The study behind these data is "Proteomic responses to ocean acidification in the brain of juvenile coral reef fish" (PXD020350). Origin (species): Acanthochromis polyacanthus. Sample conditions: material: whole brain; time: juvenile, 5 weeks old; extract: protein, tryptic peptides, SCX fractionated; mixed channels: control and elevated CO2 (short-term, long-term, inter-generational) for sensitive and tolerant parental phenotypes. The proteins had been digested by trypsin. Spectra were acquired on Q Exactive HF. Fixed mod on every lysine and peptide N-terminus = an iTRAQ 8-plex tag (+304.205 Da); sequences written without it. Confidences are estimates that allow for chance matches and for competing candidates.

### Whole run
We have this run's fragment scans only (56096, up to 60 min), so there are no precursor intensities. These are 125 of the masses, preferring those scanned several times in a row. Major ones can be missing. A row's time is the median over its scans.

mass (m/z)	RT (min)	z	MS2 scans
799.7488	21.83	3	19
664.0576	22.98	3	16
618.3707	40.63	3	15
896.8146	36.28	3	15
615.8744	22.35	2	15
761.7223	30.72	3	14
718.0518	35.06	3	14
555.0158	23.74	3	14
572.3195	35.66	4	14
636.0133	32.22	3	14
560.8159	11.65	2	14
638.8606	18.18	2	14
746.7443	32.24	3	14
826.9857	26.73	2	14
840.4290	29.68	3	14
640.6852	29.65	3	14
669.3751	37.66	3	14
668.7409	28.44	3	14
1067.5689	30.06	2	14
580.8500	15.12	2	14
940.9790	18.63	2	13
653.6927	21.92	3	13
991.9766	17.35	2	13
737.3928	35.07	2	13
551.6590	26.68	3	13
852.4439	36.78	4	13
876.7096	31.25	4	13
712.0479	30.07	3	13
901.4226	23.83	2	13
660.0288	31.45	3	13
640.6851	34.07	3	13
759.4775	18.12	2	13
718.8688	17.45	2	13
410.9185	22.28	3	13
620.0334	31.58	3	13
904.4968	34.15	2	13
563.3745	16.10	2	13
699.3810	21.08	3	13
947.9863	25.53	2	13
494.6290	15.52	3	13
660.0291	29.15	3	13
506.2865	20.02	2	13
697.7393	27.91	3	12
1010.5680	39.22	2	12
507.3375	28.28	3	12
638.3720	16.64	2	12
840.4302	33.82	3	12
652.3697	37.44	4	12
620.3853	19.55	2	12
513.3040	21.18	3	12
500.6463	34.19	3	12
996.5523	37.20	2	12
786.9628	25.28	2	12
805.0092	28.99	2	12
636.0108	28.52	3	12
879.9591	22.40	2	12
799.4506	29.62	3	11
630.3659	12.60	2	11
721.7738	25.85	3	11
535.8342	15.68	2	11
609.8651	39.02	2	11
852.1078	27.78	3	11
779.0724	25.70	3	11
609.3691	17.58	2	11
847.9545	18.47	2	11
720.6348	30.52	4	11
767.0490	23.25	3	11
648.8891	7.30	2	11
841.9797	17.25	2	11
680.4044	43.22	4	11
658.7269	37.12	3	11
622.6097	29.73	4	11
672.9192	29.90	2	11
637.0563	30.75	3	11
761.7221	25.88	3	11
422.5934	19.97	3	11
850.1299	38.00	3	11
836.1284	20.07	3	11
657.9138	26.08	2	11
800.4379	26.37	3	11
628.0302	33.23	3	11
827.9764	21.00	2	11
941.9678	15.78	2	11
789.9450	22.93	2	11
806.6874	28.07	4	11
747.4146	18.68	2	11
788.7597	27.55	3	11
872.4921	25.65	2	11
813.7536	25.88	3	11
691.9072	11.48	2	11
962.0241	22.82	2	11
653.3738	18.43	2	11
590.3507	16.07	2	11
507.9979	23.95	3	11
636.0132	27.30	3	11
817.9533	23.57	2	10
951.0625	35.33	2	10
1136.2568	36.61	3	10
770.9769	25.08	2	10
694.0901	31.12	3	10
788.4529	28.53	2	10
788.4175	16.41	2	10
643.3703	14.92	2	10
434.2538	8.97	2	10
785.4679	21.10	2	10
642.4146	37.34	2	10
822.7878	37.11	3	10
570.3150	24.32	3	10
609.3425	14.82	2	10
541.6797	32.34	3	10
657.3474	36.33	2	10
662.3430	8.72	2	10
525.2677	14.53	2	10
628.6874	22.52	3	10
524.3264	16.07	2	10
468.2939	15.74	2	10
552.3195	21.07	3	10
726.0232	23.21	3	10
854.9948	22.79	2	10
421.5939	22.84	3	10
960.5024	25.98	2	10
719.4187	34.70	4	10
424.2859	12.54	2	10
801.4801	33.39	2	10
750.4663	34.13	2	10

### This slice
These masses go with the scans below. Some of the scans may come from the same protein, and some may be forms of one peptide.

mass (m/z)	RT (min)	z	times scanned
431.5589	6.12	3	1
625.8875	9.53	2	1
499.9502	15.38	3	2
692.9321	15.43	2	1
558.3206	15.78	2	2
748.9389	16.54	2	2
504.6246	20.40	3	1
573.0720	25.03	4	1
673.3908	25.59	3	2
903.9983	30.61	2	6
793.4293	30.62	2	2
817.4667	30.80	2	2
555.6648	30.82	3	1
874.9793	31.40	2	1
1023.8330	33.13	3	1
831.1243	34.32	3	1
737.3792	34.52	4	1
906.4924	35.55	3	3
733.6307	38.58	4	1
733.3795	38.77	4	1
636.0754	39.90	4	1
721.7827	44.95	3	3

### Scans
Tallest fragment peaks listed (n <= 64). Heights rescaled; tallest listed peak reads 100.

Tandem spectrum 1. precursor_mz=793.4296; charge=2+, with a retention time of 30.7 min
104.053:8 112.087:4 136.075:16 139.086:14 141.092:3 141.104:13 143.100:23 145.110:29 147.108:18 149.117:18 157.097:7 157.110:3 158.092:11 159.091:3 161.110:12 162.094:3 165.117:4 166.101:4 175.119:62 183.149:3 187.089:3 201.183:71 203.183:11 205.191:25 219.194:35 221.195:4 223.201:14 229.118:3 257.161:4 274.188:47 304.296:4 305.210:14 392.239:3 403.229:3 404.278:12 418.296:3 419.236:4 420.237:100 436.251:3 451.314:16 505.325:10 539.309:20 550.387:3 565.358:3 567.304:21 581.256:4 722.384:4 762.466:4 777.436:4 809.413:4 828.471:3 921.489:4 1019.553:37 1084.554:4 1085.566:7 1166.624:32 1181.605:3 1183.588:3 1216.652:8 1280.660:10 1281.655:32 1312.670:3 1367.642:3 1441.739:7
Peak assignments: immonium R-NH3 112.087 | immonium Y 136.075 | y(1)-H2O 157.110 | y(1)-NH3 158.092 | y(1) 175.119 | VE internal 229.118 | y(2)-NH3 257.161 | y(2) 274.188 | tag ion 305.210 | a(1) 392.239 | y(3) 403.229 | b(1) 420.237 | a(2) 539.309 | b(2) 567.304 | y(6) 722.384 | b(4) 777.436 | y(7) 809.413 | b(6) 921.489 | y(9) 1019.553 | b(7) 1084.554 | y(10) 1166.624 | b(9) 1312.670
Match: DFPLSGYVEVR
Estimated confidence: 0.99

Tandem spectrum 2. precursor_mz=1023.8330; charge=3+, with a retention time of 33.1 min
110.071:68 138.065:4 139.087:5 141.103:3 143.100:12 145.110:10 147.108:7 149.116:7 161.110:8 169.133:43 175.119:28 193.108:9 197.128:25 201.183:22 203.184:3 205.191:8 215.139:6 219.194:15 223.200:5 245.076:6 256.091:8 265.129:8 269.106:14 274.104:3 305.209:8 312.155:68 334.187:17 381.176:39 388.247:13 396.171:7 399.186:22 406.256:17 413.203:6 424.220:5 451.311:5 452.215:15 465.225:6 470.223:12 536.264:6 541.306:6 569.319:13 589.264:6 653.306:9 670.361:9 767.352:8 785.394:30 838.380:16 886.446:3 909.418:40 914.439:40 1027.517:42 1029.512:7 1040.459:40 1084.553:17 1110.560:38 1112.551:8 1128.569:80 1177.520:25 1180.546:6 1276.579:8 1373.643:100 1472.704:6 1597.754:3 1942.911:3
Peak assignments: immonium H 110.071 | PV-CO internal 169.133 | y(1) 175.119 | PV internal 197.128 | LT internal 215.139 | DE internal 245.076 | DSA-H2O internal 256.091 | HM internal 269.106 | DSA internal 274.104 | tag ion 305.209 | PVD internal 312.155 | PVH internal 334.187 | PVDS internal 399.186 | b(1) 406.256 | TPVD internal 413.203 | PVHM internal 465.225 | PVDSA internal 470.223 | PVHMA internal 536.264 | b(2) 569.319 | y(9) 2+ 589.264 | y(4) 653.306 | b(3) 670.361 | y(5) 767.352 | b(4) 785.394 | y(6) 838.380 | a(5) 886.446 | y(7) 909.418 | b(5) 914.439 | b(6) 1027.517 | y(8) 1040.459 | b(7)-H2O 1110.560 | b(7) 1128.569 | y(9) 1177.520 | y(10) 1276.579 | y(11) 1373.643 | y(12) 1472.704
Match: TYTDELTPVDSAVPVHMAANWYER
Estimated confidence: 0.99

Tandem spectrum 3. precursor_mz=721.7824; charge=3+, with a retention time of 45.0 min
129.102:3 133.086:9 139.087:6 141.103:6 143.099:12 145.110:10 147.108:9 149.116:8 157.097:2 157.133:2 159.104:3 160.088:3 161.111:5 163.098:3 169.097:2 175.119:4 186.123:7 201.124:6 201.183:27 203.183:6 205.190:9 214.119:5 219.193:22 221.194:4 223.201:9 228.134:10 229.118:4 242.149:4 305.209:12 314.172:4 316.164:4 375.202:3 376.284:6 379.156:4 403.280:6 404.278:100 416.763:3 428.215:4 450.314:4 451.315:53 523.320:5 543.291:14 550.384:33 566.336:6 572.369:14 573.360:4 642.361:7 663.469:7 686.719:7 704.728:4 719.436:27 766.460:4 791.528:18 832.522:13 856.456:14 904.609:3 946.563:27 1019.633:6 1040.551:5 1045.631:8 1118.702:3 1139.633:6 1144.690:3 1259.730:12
Peak assignments: PA-CO internal 141.103 | PA internal 169.097 | NV-CO internal 186.123 | DI-CO internal 201.124 | NV internal 214.119 | LN internal 228.134 | DI internal 229.118 | IAG internal 242.149 | tag ion 305.209 | VVD internal 314.172 | PAF internal 316.164 | FLN internal 375.202 | a(1) 376.284 | b(1) 404.278 | NVVD internal 428.215 | y(1) 451.315 | PAFLN internal 543.291 | y(2) 550.384 | b(3) 572.369 | PAFLNV internal 642.361 | y(3) 663.469 | b(4) 719.436 | y(5) 791.528 | b(5) 832.522 | y(6) 904.609 | b(6) 946.563 | y(7) 1019.633 | b(7) 1045.631 | y(8) 1118.702 | b(8) 1144.690 | b(9) 1259.730
Match: VPAFLNVVDIAGLVK
Estimated confidence: 0.99

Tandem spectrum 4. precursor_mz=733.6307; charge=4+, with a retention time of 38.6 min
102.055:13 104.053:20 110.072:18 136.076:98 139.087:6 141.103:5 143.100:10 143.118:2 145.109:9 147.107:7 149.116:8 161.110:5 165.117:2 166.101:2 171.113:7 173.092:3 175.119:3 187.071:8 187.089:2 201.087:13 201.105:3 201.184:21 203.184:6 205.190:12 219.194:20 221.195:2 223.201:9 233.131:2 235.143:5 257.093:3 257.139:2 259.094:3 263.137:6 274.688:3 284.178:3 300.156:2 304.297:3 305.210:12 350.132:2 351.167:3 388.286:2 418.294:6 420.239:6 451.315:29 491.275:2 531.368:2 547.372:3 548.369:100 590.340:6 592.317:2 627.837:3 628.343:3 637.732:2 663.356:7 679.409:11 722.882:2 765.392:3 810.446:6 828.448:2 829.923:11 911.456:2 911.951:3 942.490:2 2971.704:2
Peak assignments: immonium E 102.055 | immonium M 104.053 | immonium H 110.072 | immonium Y 136.076 | AV-CO internal 143.118 | AV internal 171.113 | AE-CO internal 173.092 | GE internal 187.071 | AE internal 201.087 | YV-CO internal 235.143 | YV internal 263.137 | y(2) 2+ 274.688 | VAE internal 300.156 | tag ion 305.210 | GEY internal 350.132 | b(1) 420.239 | y(1) 451.315 | b(2) 491.275 | y(2) 548.369 | b(3) 590.340 | b(8) 2+ 592.317 | b(9) 2+ 627.837 | b(9) 2+ isotope 628.343 | b(10) 2+ 663.356 | y(3) 679.409 | b(12) 2+ 765.392 | y(4) 810.446 | b(5) 828.448 | b(13) 2+ 829.923 | b(14) 2+ 911.456 | b(14) 2+ isotope 911.951 | b(6) 942.490
Match: DAVTHNQLAAFGEYVAEMMPK at M+1
Estimated confidence: 0.99

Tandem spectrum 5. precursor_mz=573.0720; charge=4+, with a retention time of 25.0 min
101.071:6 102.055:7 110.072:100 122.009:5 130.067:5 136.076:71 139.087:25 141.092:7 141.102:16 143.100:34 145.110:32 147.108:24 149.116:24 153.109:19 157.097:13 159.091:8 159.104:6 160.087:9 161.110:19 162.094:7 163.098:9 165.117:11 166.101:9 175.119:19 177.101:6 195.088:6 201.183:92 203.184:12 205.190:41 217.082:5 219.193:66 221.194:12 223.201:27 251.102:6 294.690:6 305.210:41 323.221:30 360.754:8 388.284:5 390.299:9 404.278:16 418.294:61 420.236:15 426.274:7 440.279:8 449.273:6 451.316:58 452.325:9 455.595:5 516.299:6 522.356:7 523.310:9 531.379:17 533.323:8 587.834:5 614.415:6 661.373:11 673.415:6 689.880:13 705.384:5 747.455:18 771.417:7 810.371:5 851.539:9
Peak assignments: immonium E 102.055 | immonium H 110.072 | immonium Y 136.076 | tag ion 305.210 | a(1) 390.299 | b(1) 418.294 | y(4) 2+ 426.274 | y(1) 451.316 | y(6) 2+ 523.310 | b(2) 531.379 | y(7) 2+ 587.834 | b(3)-H2O 614.415 | y(8) 2+ 661.373 | y(9) 2+ 689.880 | b(4) 747.455 | y(10) 2+ 771.417 | y(4) 851.539
Match: ILTDYGFEGHPFRK at M+1
Estimated confidence: 0.99

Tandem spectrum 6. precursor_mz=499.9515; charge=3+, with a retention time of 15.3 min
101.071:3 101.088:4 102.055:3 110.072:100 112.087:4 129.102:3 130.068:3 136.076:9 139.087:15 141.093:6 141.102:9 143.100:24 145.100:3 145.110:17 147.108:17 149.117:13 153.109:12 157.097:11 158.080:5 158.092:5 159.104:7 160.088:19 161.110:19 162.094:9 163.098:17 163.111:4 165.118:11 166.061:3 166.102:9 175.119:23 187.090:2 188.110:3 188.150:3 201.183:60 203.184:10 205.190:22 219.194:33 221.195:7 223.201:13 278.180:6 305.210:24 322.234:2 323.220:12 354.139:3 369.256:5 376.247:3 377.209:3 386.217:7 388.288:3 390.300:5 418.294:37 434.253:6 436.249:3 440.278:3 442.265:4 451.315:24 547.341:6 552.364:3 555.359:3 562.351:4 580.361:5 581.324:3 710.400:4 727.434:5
Peak assignments: immonium E 102.055 | immonium H 110.072 | b(2) 2+ 278.180 | tag ion 305.210 | HTD internal 354.139 | b(4)-H2O 2+ 377.209 | b(4) 2+ 386.217 | a(1) 390.300 | b(1) 418.294 | y(1) 451.315 | y(2)-H2O 562.351 | y(2) 580.361 | y(3)-NH3 710.400
Match: IHTDFEK
Estimated confidence: 0.90

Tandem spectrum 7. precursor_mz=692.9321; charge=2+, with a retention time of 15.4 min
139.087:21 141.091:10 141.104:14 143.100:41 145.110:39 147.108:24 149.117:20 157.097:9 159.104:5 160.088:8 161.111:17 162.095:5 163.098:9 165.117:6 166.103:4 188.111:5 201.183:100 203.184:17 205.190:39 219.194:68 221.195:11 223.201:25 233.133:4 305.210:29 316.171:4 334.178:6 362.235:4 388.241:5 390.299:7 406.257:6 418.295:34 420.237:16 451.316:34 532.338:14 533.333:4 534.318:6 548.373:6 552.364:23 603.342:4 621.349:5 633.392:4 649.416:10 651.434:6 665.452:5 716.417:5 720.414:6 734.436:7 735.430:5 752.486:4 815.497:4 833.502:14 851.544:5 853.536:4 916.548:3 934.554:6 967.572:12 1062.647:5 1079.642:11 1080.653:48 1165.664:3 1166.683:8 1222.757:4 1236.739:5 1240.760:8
Peak assignments: tag ion 305.210 | b(1) 406.257 | y(1) 451.316 | b(2) 534.318 | y(2) 552.364 | b(3)-H2O 603.342 | b(3) 621.349 | y(3) 665.452 | b(4) 720.414 | b(5)-H2O 815.497 | b(5) 833.502 | y(5) 851.544 | b(6)-H2O 916.548 | b(6) 934.554
Match: TQSVLTK
Estimated confidence: 0.90

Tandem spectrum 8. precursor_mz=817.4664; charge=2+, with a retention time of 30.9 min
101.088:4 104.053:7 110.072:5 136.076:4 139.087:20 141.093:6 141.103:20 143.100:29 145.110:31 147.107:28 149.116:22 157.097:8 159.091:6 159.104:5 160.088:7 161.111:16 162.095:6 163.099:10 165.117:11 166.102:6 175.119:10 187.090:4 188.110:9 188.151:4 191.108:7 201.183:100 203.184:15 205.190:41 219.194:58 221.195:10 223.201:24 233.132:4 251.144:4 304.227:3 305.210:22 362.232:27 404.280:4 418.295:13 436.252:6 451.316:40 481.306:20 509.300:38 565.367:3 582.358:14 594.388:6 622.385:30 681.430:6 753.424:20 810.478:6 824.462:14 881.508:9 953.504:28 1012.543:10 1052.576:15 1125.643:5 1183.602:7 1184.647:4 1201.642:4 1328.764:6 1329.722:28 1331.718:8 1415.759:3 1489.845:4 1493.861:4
Peak assignments: immonium M 104.053 | tag ion 305.210 | b(1) 362.232 | y(1) 451.316 | a(2) 481.306 | b(2) 509.300 | y(2) 582.358 | a(3) 594.388 | b(3) 622.385 | y(3) 681.430 | b(4) 753.424 | y(4) 810.478 | b(5) 824.462 | y(5) 881.508 | b(6) 953.504 | y(6) 1012.543 | b(7) 1052.576 | b(8) 1183.602
Match: GFIMAEVMK
Estimated confidence: 0.99

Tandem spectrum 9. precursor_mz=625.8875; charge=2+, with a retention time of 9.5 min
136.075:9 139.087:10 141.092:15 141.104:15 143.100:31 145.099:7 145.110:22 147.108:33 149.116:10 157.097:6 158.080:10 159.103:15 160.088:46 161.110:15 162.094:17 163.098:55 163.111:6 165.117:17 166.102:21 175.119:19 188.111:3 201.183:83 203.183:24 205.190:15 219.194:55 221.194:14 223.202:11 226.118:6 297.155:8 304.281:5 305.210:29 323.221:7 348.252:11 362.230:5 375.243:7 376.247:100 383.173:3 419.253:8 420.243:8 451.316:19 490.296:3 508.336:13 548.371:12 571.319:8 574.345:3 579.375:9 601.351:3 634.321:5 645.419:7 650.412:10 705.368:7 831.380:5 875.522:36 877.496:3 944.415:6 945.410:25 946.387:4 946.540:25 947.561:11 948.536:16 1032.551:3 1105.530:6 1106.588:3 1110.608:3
Peak assignments: tag ion 305.210 | a(1) 348.252 | b(1) 376.247 | y(1) 451.316 | y(2) 508.336 | y(3) 579.375 | b(3) 601.351 | y(4) 650.412 | y(6) 875.522
Match: APQAAGK
Estimated confidence: 0.99

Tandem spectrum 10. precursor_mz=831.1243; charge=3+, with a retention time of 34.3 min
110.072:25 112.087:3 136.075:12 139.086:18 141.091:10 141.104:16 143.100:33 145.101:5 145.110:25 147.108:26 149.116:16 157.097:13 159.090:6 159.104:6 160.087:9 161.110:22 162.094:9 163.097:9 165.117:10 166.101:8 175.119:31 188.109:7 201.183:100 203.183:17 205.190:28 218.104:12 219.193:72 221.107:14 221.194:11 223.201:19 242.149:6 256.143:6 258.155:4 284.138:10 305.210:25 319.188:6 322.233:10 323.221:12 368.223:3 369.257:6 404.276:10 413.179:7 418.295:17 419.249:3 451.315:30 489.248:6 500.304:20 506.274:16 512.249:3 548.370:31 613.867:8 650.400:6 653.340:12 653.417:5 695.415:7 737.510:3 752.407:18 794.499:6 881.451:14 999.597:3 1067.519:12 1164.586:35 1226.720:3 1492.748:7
Peak assignments: immonium R-NH3 112.087 | immonium Y 136.075 | immonium W 159.090 | y(1) 175.119 | tag ion 305.210 | b(1) 2+ 369.257 | PWE internal 413.179 | y(4)-NH3 489.248 | b(3) 2+ 500.304 | y(4) 506.274 | PWEV internal 512.249 | b(5) 2+ 613.867 | y(5) 653.340 | b(1) 737.510 | y(6) 752.407 | y(7) 881.451 | b(3) 999.597 | y(8) 1067.519 | y(9) 1164.586 | b(5) 1226.720 | y(12) 1492.748
Match: KFDLNTPWEVFPAYR
Estimated confidence: 0.99

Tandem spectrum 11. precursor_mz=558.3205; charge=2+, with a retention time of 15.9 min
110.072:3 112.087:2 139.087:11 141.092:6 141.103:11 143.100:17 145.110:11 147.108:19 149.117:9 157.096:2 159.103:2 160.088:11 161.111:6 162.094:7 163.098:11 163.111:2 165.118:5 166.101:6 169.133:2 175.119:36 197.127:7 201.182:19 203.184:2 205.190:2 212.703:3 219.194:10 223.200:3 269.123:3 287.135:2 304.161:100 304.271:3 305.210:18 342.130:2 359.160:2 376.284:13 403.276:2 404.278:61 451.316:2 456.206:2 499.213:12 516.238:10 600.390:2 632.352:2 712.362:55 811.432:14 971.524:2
Peak assignments: immonium R-NH3 112.087 | PV-CO internal 169.133 | y(1) 175.119 | PV internal 197.127 | y(2)-NH3 287.135 | y(2) 304.161 | PDE internal 342.130 | a(1) 376.284 | b(1) 404.278 | y(4)-NH3 499.213 | y(4) 516.238 | y(6) 712.362
Match: VPVPDER
Estimated confidence: 0.85
Not ruled out: another sequence or form (prob. 0.15)

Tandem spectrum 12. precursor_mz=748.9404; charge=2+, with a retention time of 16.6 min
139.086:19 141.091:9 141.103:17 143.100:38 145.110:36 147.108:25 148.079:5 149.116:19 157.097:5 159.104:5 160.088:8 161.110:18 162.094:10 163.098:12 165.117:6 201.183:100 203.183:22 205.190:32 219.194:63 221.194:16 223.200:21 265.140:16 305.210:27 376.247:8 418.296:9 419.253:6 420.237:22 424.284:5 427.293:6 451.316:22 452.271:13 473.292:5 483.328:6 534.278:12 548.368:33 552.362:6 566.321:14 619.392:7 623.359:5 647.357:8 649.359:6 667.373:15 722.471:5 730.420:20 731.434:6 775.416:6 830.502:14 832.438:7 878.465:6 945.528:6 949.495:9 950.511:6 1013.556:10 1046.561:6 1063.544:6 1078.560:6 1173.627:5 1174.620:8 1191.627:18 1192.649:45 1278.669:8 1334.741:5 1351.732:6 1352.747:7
Peak assignments: tag ion 305.210 | a(1) 424.284 | y(1) 451.316 | y(2) 548.368 | b(2) 566.321 | b(3)-H2O 649.359 | b(3) 667.373 | y(5) 830.502 | b(5) 878.465 | b(6) 949.495 | b(7) 1046.561
Match: FNTPNAPK
Estimated confidence: 0.90

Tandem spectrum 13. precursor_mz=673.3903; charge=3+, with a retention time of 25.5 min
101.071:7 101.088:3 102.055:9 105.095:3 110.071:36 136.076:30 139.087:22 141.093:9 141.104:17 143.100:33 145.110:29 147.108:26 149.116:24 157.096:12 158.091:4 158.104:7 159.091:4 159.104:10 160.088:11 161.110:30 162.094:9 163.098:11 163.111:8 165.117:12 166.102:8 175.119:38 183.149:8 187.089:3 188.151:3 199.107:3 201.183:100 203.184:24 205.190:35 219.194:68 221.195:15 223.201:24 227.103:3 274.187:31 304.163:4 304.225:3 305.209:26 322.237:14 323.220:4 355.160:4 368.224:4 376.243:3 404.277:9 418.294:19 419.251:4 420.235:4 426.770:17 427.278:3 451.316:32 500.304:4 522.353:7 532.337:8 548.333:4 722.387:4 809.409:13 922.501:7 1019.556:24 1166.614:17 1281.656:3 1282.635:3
Relative to scan 1, this peptide measures about 432.30 Da heavier. Shared peaks include that scan's y(1), y(2), y(6), y(7), y(9) and y(10).
Peak assignments: immonium E 102.055 | immonium Y 136.076 | y(1)-NH3 158.091 | y(1) 175.119 | y(2) 274.187 | b(2) 2+ 426.770 | b(3) 2+ 500.304 | y(6) 722.387 | y(7) 809.409 | y(8) 922.501 | y(9) 1019.556 | y(10) 1166.614 | y(11) 1281.656
Match: KDFPLSGYVEVR
Estimated confidence: 0.99

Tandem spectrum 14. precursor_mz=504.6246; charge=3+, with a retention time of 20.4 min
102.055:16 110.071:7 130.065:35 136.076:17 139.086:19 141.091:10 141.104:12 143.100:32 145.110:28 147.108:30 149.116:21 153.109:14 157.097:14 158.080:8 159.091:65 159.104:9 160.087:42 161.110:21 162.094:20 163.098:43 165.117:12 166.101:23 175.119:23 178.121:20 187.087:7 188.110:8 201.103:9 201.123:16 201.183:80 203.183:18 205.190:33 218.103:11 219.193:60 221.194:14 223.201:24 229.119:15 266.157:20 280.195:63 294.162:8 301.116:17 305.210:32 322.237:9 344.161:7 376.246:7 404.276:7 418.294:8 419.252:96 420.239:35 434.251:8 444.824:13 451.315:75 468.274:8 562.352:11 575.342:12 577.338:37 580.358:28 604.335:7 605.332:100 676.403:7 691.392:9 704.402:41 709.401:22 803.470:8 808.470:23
Peak assignments: immonium E 102.055 | immonium W 159.091 | tag ion 305.210 | b(1) 419.252 | y(1) 451.315 | y(2)-H2O 562.352 | a(2) 577.338 | y(2) 580.358 | b(2) 605.332 | a(3) 676.403 | y(3)-H2O 691.392 | b(3) 704.402 | y(3) 709.401 | b(4) 803.470 | y(4) 808.470
Match: NWVVEEK
Estimated confidence: 0.99

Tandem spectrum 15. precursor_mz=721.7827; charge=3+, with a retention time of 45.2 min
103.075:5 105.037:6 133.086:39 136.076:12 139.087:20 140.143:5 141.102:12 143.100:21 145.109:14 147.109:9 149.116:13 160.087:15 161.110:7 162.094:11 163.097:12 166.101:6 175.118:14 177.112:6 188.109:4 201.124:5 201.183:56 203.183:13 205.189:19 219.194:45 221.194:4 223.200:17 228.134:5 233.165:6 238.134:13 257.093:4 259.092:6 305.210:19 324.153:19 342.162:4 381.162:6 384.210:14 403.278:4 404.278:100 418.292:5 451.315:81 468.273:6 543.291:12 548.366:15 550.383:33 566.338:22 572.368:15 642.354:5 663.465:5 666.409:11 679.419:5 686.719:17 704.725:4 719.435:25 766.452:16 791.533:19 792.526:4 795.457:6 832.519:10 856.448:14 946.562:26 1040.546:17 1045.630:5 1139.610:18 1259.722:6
The same precursor as scan 3 and at about the same time. Recurring here: scan 3's b(4), b(5), b(6), b(7), b(9), y(1), y(2) and y(3).
Peak assignments: tag ion 305.210 | b(1) 404.278 | y(1) 451.315 | PAFLN internal 543.291 | y(2) 550.383 | b(3) 572.368 | PAFLNV internal 642.354 | y(3) 663.465 | y(10) 2+ 666.409 | b(4) 719.435 | b(5) 832.519 | b(6) 946.562 | b(7) 1045.630 | b(9) 1259.722
Match: VPAFLNVVDIAGLVK
Estimated confidence: 0.99

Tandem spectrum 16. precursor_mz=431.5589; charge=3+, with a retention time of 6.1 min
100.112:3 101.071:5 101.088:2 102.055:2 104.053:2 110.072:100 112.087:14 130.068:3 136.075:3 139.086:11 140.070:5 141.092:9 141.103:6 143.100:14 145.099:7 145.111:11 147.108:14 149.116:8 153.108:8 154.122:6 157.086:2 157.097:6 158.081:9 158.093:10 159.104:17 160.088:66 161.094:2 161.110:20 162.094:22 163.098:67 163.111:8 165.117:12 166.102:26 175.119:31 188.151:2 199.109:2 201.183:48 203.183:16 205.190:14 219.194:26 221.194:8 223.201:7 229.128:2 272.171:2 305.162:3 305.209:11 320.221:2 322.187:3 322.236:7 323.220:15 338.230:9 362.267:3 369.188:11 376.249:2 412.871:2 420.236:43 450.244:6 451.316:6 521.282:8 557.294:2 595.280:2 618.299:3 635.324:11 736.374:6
Peak assignments: immonium Q 101.071 | immonium H 110.072 | immonium R-NH3 112.087 | y(1)-NH3 158.093 | y(1) 175.119 | y(2)-NH3 305.162 | tag ion 305.209 | y(2) 322.187 | b(1) 420.236 | y(3) 450.244 | y(4) 521.282 | b(2) 557.294 | y(5)-NH3 618.299 | y(5) 635.324 | y(6) 736.374
Match: DHTNAQFR
Estimated confidence: 0.99

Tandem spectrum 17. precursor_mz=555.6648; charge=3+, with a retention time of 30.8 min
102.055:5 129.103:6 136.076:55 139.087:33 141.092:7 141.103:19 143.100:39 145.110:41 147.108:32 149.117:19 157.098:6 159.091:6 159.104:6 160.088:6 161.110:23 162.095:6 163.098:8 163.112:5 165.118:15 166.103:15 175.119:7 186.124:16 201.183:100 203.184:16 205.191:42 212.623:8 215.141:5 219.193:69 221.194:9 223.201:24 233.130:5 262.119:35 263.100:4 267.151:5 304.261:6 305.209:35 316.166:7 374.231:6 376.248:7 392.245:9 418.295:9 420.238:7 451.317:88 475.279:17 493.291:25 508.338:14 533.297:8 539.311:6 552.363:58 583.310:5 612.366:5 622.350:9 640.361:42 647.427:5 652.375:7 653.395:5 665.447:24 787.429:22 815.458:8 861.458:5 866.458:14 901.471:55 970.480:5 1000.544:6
Peak assignments: b(1) 392.245 | y(1) 451.317 | b(2)-H2O 475.279 | b(2) 493.291 | y(2) 552.363 | a(3) 612.366 | b(3)-H2O 622.350 | b(3) 640.361 | y(3) 665.447 | b(4) 787.429 | b(5) 901.471 | b(6) 1000.544
Match: STFFNVLTK
Estimated confidence: 0.99

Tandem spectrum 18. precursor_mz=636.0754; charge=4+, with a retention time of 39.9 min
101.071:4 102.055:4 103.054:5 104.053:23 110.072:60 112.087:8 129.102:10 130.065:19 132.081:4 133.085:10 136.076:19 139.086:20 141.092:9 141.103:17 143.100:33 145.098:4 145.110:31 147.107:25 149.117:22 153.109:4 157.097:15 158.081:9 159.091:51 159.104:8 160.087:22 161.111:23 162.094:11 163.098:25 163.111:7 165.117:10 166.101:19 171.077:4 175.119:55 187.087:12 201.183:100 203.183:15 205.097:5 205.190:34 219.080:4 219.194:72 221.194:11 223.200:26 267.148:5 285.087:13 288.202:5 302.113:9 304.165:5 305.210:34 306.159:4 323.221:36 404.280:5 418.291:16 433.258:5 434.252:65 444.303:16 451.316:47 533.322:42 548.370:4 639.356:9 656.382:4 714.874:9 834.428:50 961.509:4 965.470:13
Peak assignments: immonium E 102.055 | immonium M 104.053 | immonium H 110.072 | immonium R-NH3 112.087 | immonium W 159.091 | y(1) 175.119 | FGV internal 304.165 | tag ion 305.210 | b(1) 434.252 | y(3) 444.303 | b(2) 533.322 | y(5)-NH3 639.356 | y(5) 656.382 | y(12) 2+ 714.874 | b(4) 834.428 | b(5) 965.470
Match: EVWDMFGVFFANHPDLRR at M+1
Estimated confidence: 0.90

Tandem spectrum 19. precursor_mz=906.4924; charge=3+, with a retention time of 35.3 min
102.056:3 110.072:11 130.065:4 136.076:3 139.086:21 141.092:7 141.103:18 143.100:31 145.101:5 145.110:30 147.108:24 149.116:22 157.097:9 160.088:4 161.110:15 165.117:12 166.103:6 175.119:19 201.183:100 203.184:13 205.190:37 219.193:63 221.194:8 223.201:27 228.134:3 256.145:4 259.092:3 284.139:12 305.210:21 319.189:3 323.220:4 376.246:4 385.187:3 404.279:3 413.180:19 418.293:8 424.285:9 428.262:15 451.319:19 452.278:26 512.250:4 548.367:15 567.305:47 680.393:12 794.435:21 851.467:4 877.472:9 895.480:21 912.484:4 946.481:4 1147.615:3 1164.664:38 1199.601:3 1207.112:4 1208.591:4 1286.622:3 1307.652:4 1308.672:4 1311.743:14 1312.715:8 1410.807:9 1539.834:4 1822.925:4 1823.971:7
Peak assignments: immonium E 102.056 | immonium Y 136.076 | tag ion 305.210 | TPW internal 385.187 | PWE internal 413.180 | a(1) 424.285 | y(1) 451.319 | b(1) 452.278 | PWEV internal 512.250 | y(2) 548.367 | b(2) 567.305 | b(3) 680.393 | b(4) 794.435 | b(5)-H2O 877.472 | b(5) 895.480 | y(7) 1164.664 | b(8) 1307.652 | y(8) 1311.743 | y(9) 1410.807 | y(10) 1539.834
Match: FDLNTPWEVFPAYREPK
Estimated confidence: 0.99

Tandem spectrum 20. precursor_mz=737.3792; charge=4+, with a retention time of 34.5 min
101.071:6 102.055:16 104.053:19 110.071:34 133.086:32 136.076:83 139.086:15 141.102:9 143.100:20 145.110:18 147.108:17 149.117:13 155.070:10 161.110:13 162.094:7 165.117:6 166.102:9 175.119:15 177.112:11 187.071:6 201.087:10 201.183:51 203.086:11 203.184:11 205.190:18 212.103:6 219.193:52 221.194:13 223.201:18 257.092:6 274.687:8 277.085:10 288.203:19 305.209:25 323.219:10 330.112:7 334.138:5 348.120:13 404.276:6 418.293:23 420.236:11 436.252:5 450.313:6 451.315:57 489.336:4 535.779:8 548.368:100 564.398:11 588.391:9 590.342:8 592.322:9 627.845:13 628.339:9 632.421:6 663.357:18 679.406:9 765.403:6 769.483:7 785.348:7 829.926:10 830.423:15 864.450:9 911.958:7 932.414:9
Peak assignments: immonium Q 101.071 | immonium E 102.055 | immonium M 104.053 | immonium H 110.071 | immonium Y 136.076 | y(2) 2+ 274.687 | tag ion 305.209 | AEM[+15.9949]-H2O internal 330.112 | FGE internal 334.138 | AEM[+15.9949] internal 348.120 | b(1) 420.236 | y(1) 451.315 | b(7) 2+ 535.779 | y(2) 548.368 | b(3) 590.342 | b(8) 2+ 592.322 | b(9) 2+ 627.845 | b(10) 2+ 663.357 | y(3) 679.406 | b(12) 2+ 765.403 | b(13) 2+ 829.926 | b(13) 2+ isotope 830.423
Match: DAVTHNQLAAFGEYVAEM[+15.9949]MPK
Estimated confidence: 0.95

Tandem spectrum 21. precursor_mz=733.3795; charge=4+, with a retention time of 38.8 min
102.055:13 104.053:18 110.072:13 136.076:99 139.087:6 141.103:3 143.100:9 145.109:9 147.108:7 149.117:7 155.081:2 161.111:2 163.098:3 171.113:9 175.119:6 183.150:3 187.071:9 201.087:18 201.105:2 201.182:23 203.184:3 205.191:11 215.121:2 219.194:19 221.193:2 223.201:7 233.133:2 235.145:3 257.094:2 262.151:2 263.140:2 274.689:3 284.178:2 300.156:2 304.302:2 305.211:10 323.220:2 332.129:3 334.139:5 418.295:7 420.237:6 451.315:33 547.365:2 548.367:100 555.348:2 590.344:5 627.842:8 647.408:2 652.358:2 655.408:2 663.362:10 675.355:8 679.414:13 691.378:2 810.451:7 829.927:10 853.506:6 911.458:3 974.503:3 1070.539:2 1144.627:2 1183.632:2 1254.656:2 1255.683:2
Relative to scan 20, the neutral mass is about 16.00 Da lighter. The peaks in common include scan 20's b(3), b(9) 2+, b(10) 2+, b(13) 2+, y(1), y(2), y(2) 2+ and y(3).
Peak assignments: immonium E 102.055 | immonium M 104.053 | immonium H 110.072 | immonium Y 136.076 | AV internal 171.113 | GE internal 187.071 | AE internal 201.087 | YV-CO internal 235.145 | YV internal 263.140 | y(2) 2+ 274.689 | VAE internal 300.156 | tag ion 305.211 | AEM internal 332.129 | FGE internal 334.139 | b(1) 420.237 | y(1) 451.315 | y(2) 548.367 | b(3) 590.344 | b(9) 2+ 627.842 | b(10) 2+ 663.362 | y(3) 679.414 | y(4) 810.451 | b(13) 2+ 829.927 | b(14) 2+ 911.458 | b(7) 1070.539 | b(8) 1183.632 | b(9) 1254.656
Match: DAVTHNQLAAFGEYVAEMMPK
Estimated confidence: 0.99

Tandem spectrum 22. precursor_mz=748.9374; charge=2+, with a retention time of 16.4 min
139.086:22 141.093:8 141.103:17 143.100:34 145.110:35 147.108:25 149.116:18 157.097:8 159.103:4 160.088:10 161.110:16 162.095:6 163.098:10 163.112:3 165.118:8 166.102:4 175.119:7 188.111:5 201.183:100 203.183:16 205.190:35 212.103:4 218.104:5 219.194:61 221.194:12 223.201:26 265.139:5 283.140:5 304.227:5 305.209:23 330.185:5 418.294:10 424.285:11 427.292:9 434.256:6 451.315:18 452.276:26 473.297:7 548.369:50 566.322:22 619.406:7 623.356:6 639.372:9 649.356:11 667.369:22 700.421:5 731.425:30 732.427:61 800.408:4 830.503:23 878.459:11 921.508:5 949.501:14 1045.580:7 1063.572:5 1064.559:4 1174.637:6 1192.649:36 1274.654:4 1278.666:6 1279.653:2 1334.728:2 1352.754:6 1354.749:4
The same precursor as scan 12 and at about the same time. Shared peaks include scan 12's b(2), b(3), b(5), b(6), y(1), y(2) and y(5).
Peak assignments: PNA internal 283.140 | tag ion 305.209 | a(1) 424.285 | y(1) 451.315 | b(1) 452.276 | y(2) 548.369 | b(2) 566.322 | y(3) 619.406 | a(3) 639.372 | b(3)-H2O 649.356 | b(3) 667.369 | y(5) 830.503 | b(5) 878.459 | a(6) 921.508 | b(6) 949.501 | y(7) 1045.580
Match: FNTPNAPK
Estimated confidence: 0.99

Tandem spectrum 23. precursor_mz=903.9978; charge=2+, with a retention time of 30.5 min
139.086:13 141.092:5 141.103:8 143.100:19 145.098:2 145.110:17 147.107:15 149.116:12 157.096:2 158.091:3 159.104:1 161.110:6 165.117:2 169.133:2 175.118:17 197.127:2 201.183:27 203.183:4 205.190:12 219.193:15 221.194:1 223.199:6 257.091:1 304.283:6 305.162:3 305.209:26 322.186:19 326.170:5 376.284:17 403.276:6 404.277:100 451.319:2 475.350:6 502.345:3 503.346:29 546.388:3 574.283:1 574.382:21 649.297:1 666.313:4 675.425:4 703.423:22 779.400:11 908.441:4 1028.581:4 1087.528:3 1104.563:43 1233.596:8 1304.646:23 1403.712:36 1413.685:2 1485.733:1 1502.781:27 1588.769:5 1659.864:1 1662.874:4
Peak assignments: y(1)-NH3 158.091 | PV-CO internal 169.133 | y(1) 175.118 | PV internal 197.127 | y(2)-NH3 305.162 | tag ion 305.209 | y(2) 322.186 | EPV internal 326.170 | a(1) 376.284 | b(1) 404.277 | a(2) 475.350 | b(2) 503.346 | a(3) 546.388 | b(3) 574.382 | y(5)-NH3 649.297 | y(5) 666.313 | a(4) 675.425 | b(4) 703.423 | y(6) 779.400 | y(7) 908.441 | b(7) 1028.581 | y(9)-NH3 1087.528 | y(9) 1104.563 | y(10) 1233.596 | y(11) 1304.646 | y(12) 1403.712
Match: VVAEPVELSQEFR
Estimated confidence: 0.99

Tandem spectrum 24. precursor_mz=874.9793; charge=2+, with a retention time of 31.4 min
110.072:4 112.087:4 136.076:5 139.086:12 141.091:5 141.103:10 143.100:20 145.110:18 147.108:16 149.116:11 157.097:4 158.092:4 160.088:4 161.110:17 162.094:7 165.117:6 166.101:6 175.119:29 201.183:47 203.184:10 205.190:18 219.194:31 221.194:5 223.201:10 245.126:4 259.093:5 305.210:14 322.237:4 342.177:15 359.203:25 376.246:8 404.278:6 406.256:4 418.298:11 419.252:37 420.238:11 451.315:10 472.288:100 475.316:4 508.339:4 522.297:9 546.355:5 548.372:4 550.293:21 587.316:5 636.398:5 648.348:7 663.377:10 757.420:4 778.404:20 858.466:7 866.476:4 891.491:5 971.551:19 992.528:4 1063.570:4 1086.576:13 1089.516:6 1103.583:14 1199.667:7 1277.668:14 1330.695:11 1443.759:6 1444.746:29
Peak assignments: immonium R-NH3 112.087 | y(1)-NH3 158.092 | y(1) 175.119 | y(2)-NH3 245.126 | tag ion 305.210 | y(3)-NH3 342.177 | y(3) 359.203 | b(1) 419.252 | y(4) 472.288 | a(2) 522.297 | b(2) 550.293 | y(5) 587.316 | b(3) 663.377 | y(7) 757.420 | b(4) 778.404 | y(8) 858.466 | prec-NH3 2+ 866.476 | b(5) 891.491 | y(9) 971.551 | b(6) 992.528 | b(7) 1063.570 | y(10) 1086.576 | y(11) 1199.667 | b(9) 1277.668 | y(12) 1330.695
Match: NMIDLTAVDIPSR
Estimated confidence: 0.99

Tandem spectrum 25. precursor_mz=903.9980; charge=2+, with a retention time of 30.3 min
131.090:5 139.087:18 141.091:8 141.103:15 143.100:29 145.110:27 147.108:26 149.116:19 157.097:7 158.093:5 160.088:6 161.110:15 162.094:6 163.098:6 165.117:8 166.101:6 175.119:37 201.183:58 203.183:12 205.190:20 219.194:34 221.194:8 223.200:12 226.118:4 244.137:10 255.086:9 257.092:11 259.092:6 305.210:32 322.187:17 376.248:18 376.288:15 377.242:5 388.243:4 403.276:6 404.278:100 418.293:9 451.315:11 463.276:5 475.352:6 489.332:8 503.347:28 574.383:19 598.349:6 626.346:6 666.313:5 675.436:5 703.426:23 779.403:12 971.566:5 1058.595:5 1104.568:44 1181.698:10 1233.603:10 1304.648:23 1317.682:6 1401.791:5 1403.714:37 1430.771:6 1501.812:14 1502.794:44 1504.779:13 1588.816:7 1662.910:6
Same precursor as scan 23 and at about the same time. Recurring here: scan 23's y(1), y(2), y(5), y(6), y(9), y(10), y(11) and y(12).
Peak assignments: y(1)-NH3 158.093 | y(1) 175.119 | tag ion 305.210 | y(2) 322.187 | a(1) 376.288 | b(1) 404.278 | a(2) 475.352 | b(2) 503.347 | b(3) 574.383 | y(5) 666.313 | a(4) 675.436 | b(4) 703.426 | y(6) 779.403 | y(9) 1104.568 | y(10) 1233.603 | y(11) 1304.648 | y(12) 1403.714
Match: VVAEPVELSQEFR
Estimated confidence: 0.99

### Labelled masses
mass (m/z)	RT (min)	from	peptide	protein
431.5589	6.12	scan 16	DHTNAQFR	NADH dehydrogenase [ubiquinone] iron-sulfur protein 3, mitochondrial (A0A3Q1G5C4)
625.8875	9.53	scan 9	APQAAGK	OLA1
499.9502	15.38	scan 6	IHTDFEK	OLA1
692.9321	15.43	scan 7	TQSVLTK	OLA1
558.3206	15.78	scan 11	VPVPDER	OLA1
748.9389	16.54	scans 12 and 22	FNTPNAPK	OLA1
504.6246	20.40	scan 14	NWVVEEK	OLA1
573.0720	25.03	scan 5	ILTDYGFEGHPFRK at M+1	NADH dehydrogenase [ubiquinone] iron-sulfur protein 3, mitochondrial (A0A3Q1G5C4)
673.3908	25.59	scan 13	KDFPLSGYVEVR	NADH dehydrogenase [ubiquinone] iron-sulfur protein 3, mitochondrial (A0A3Q1G5C4)
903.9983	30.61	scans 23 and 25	VVAEPVELSQEFR	NADH dehydrogenase [ubiquinone] iron-sulfur protein 3, mitochondrial (A0A3Q1G5C4)
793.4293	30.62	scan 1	DFPLSGYVEVR	NADH dehydrogenase [ubiquinone] iron-sulfur protein 3, mitochondrial (A0A3Q1G5C4)
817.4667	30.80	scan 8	GFIMAEVMK	OLA1
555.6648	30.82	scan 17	STFFNVLTK	OLA1
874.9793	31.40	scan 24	NMIDLTAVDIPSR	NADH dehydrogenase [ubiquinone] iron-sulfur protein 3, mitochondrial (A0A3Q1G5C4)
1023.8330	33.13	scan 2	TYTDELTPVDSAVPVHMAANWYER	NADH dehydrogenase [ubiquinone] iron-sulfur protein 3, mitochondrial (A0A3Q1G5C4)
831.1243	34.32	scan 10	KFDLNTPWEVFPAYR	NADH dehydrogenase [ubiquinone] iron-sulfur protein 3, mitochondrial (A0A3Q1G5C4)
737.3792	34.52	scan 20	DAVTHNQLAAFGEYVAEM[+15.9949]MPK	NADH dehydrogenase [ubiquinone] iron-sulfur protein 3, mitochondrial (A0A3Q1G5C4)
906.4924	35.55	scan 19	FDLNTPWEVFPAYREPK	NADH dehydrogenase [ubiquinone] iron-sulfur protein 3, mitochondrial (A0A3Q1G5C4)
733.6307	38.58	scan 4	DAVTHNQLAAFGEYVAEMMPK at M+1	NADH dehydrogenase [ubiquinone] iron-sulfur protein 3, mitochondrial (A0A3Q1G5C4)
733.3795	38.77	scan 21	DAVTHNQLAAFGEYVAEMMPK	NADH dehydrogenase [ubiquinone] iron-sulfur protein 3, mitochondrial (A0A3Q1G5C4)
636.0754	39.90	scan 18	EVWDMFGVFFANHPDLRR at M+1	NADH dehydrogenase [ubiquinone] iron-sulfur protein 3, mitochondrial (A0A3Q1G5C4)
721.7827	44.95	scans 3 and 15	VPAFLNVVDIAGLVK	OLA1

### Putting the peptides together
- Scans 1, 2, 4, 5, 10, 13, 16, 18, 19, 20, 21, 23, 24 and 25: 11 peptides of NADH dehydrogenase [ubiquinone] iron-sulfur protein 3, mitochondrial (A0A3Q1G5C4). These scans cover residues 47-67, 98-118, 141-207 and 215-245 of its 272 residues.
- Scans 3, 6, 7, 8, 9, 11, 12, 14, 15, 17 and 22: 9 peptides of Obg-like ATPase 1 (OLA1, A0A3Q1GSH6). These scans cover residues 35-43, 63-69, 83-97, 190-196, 287-293, 326-348 and 386-393 of its 395 residues.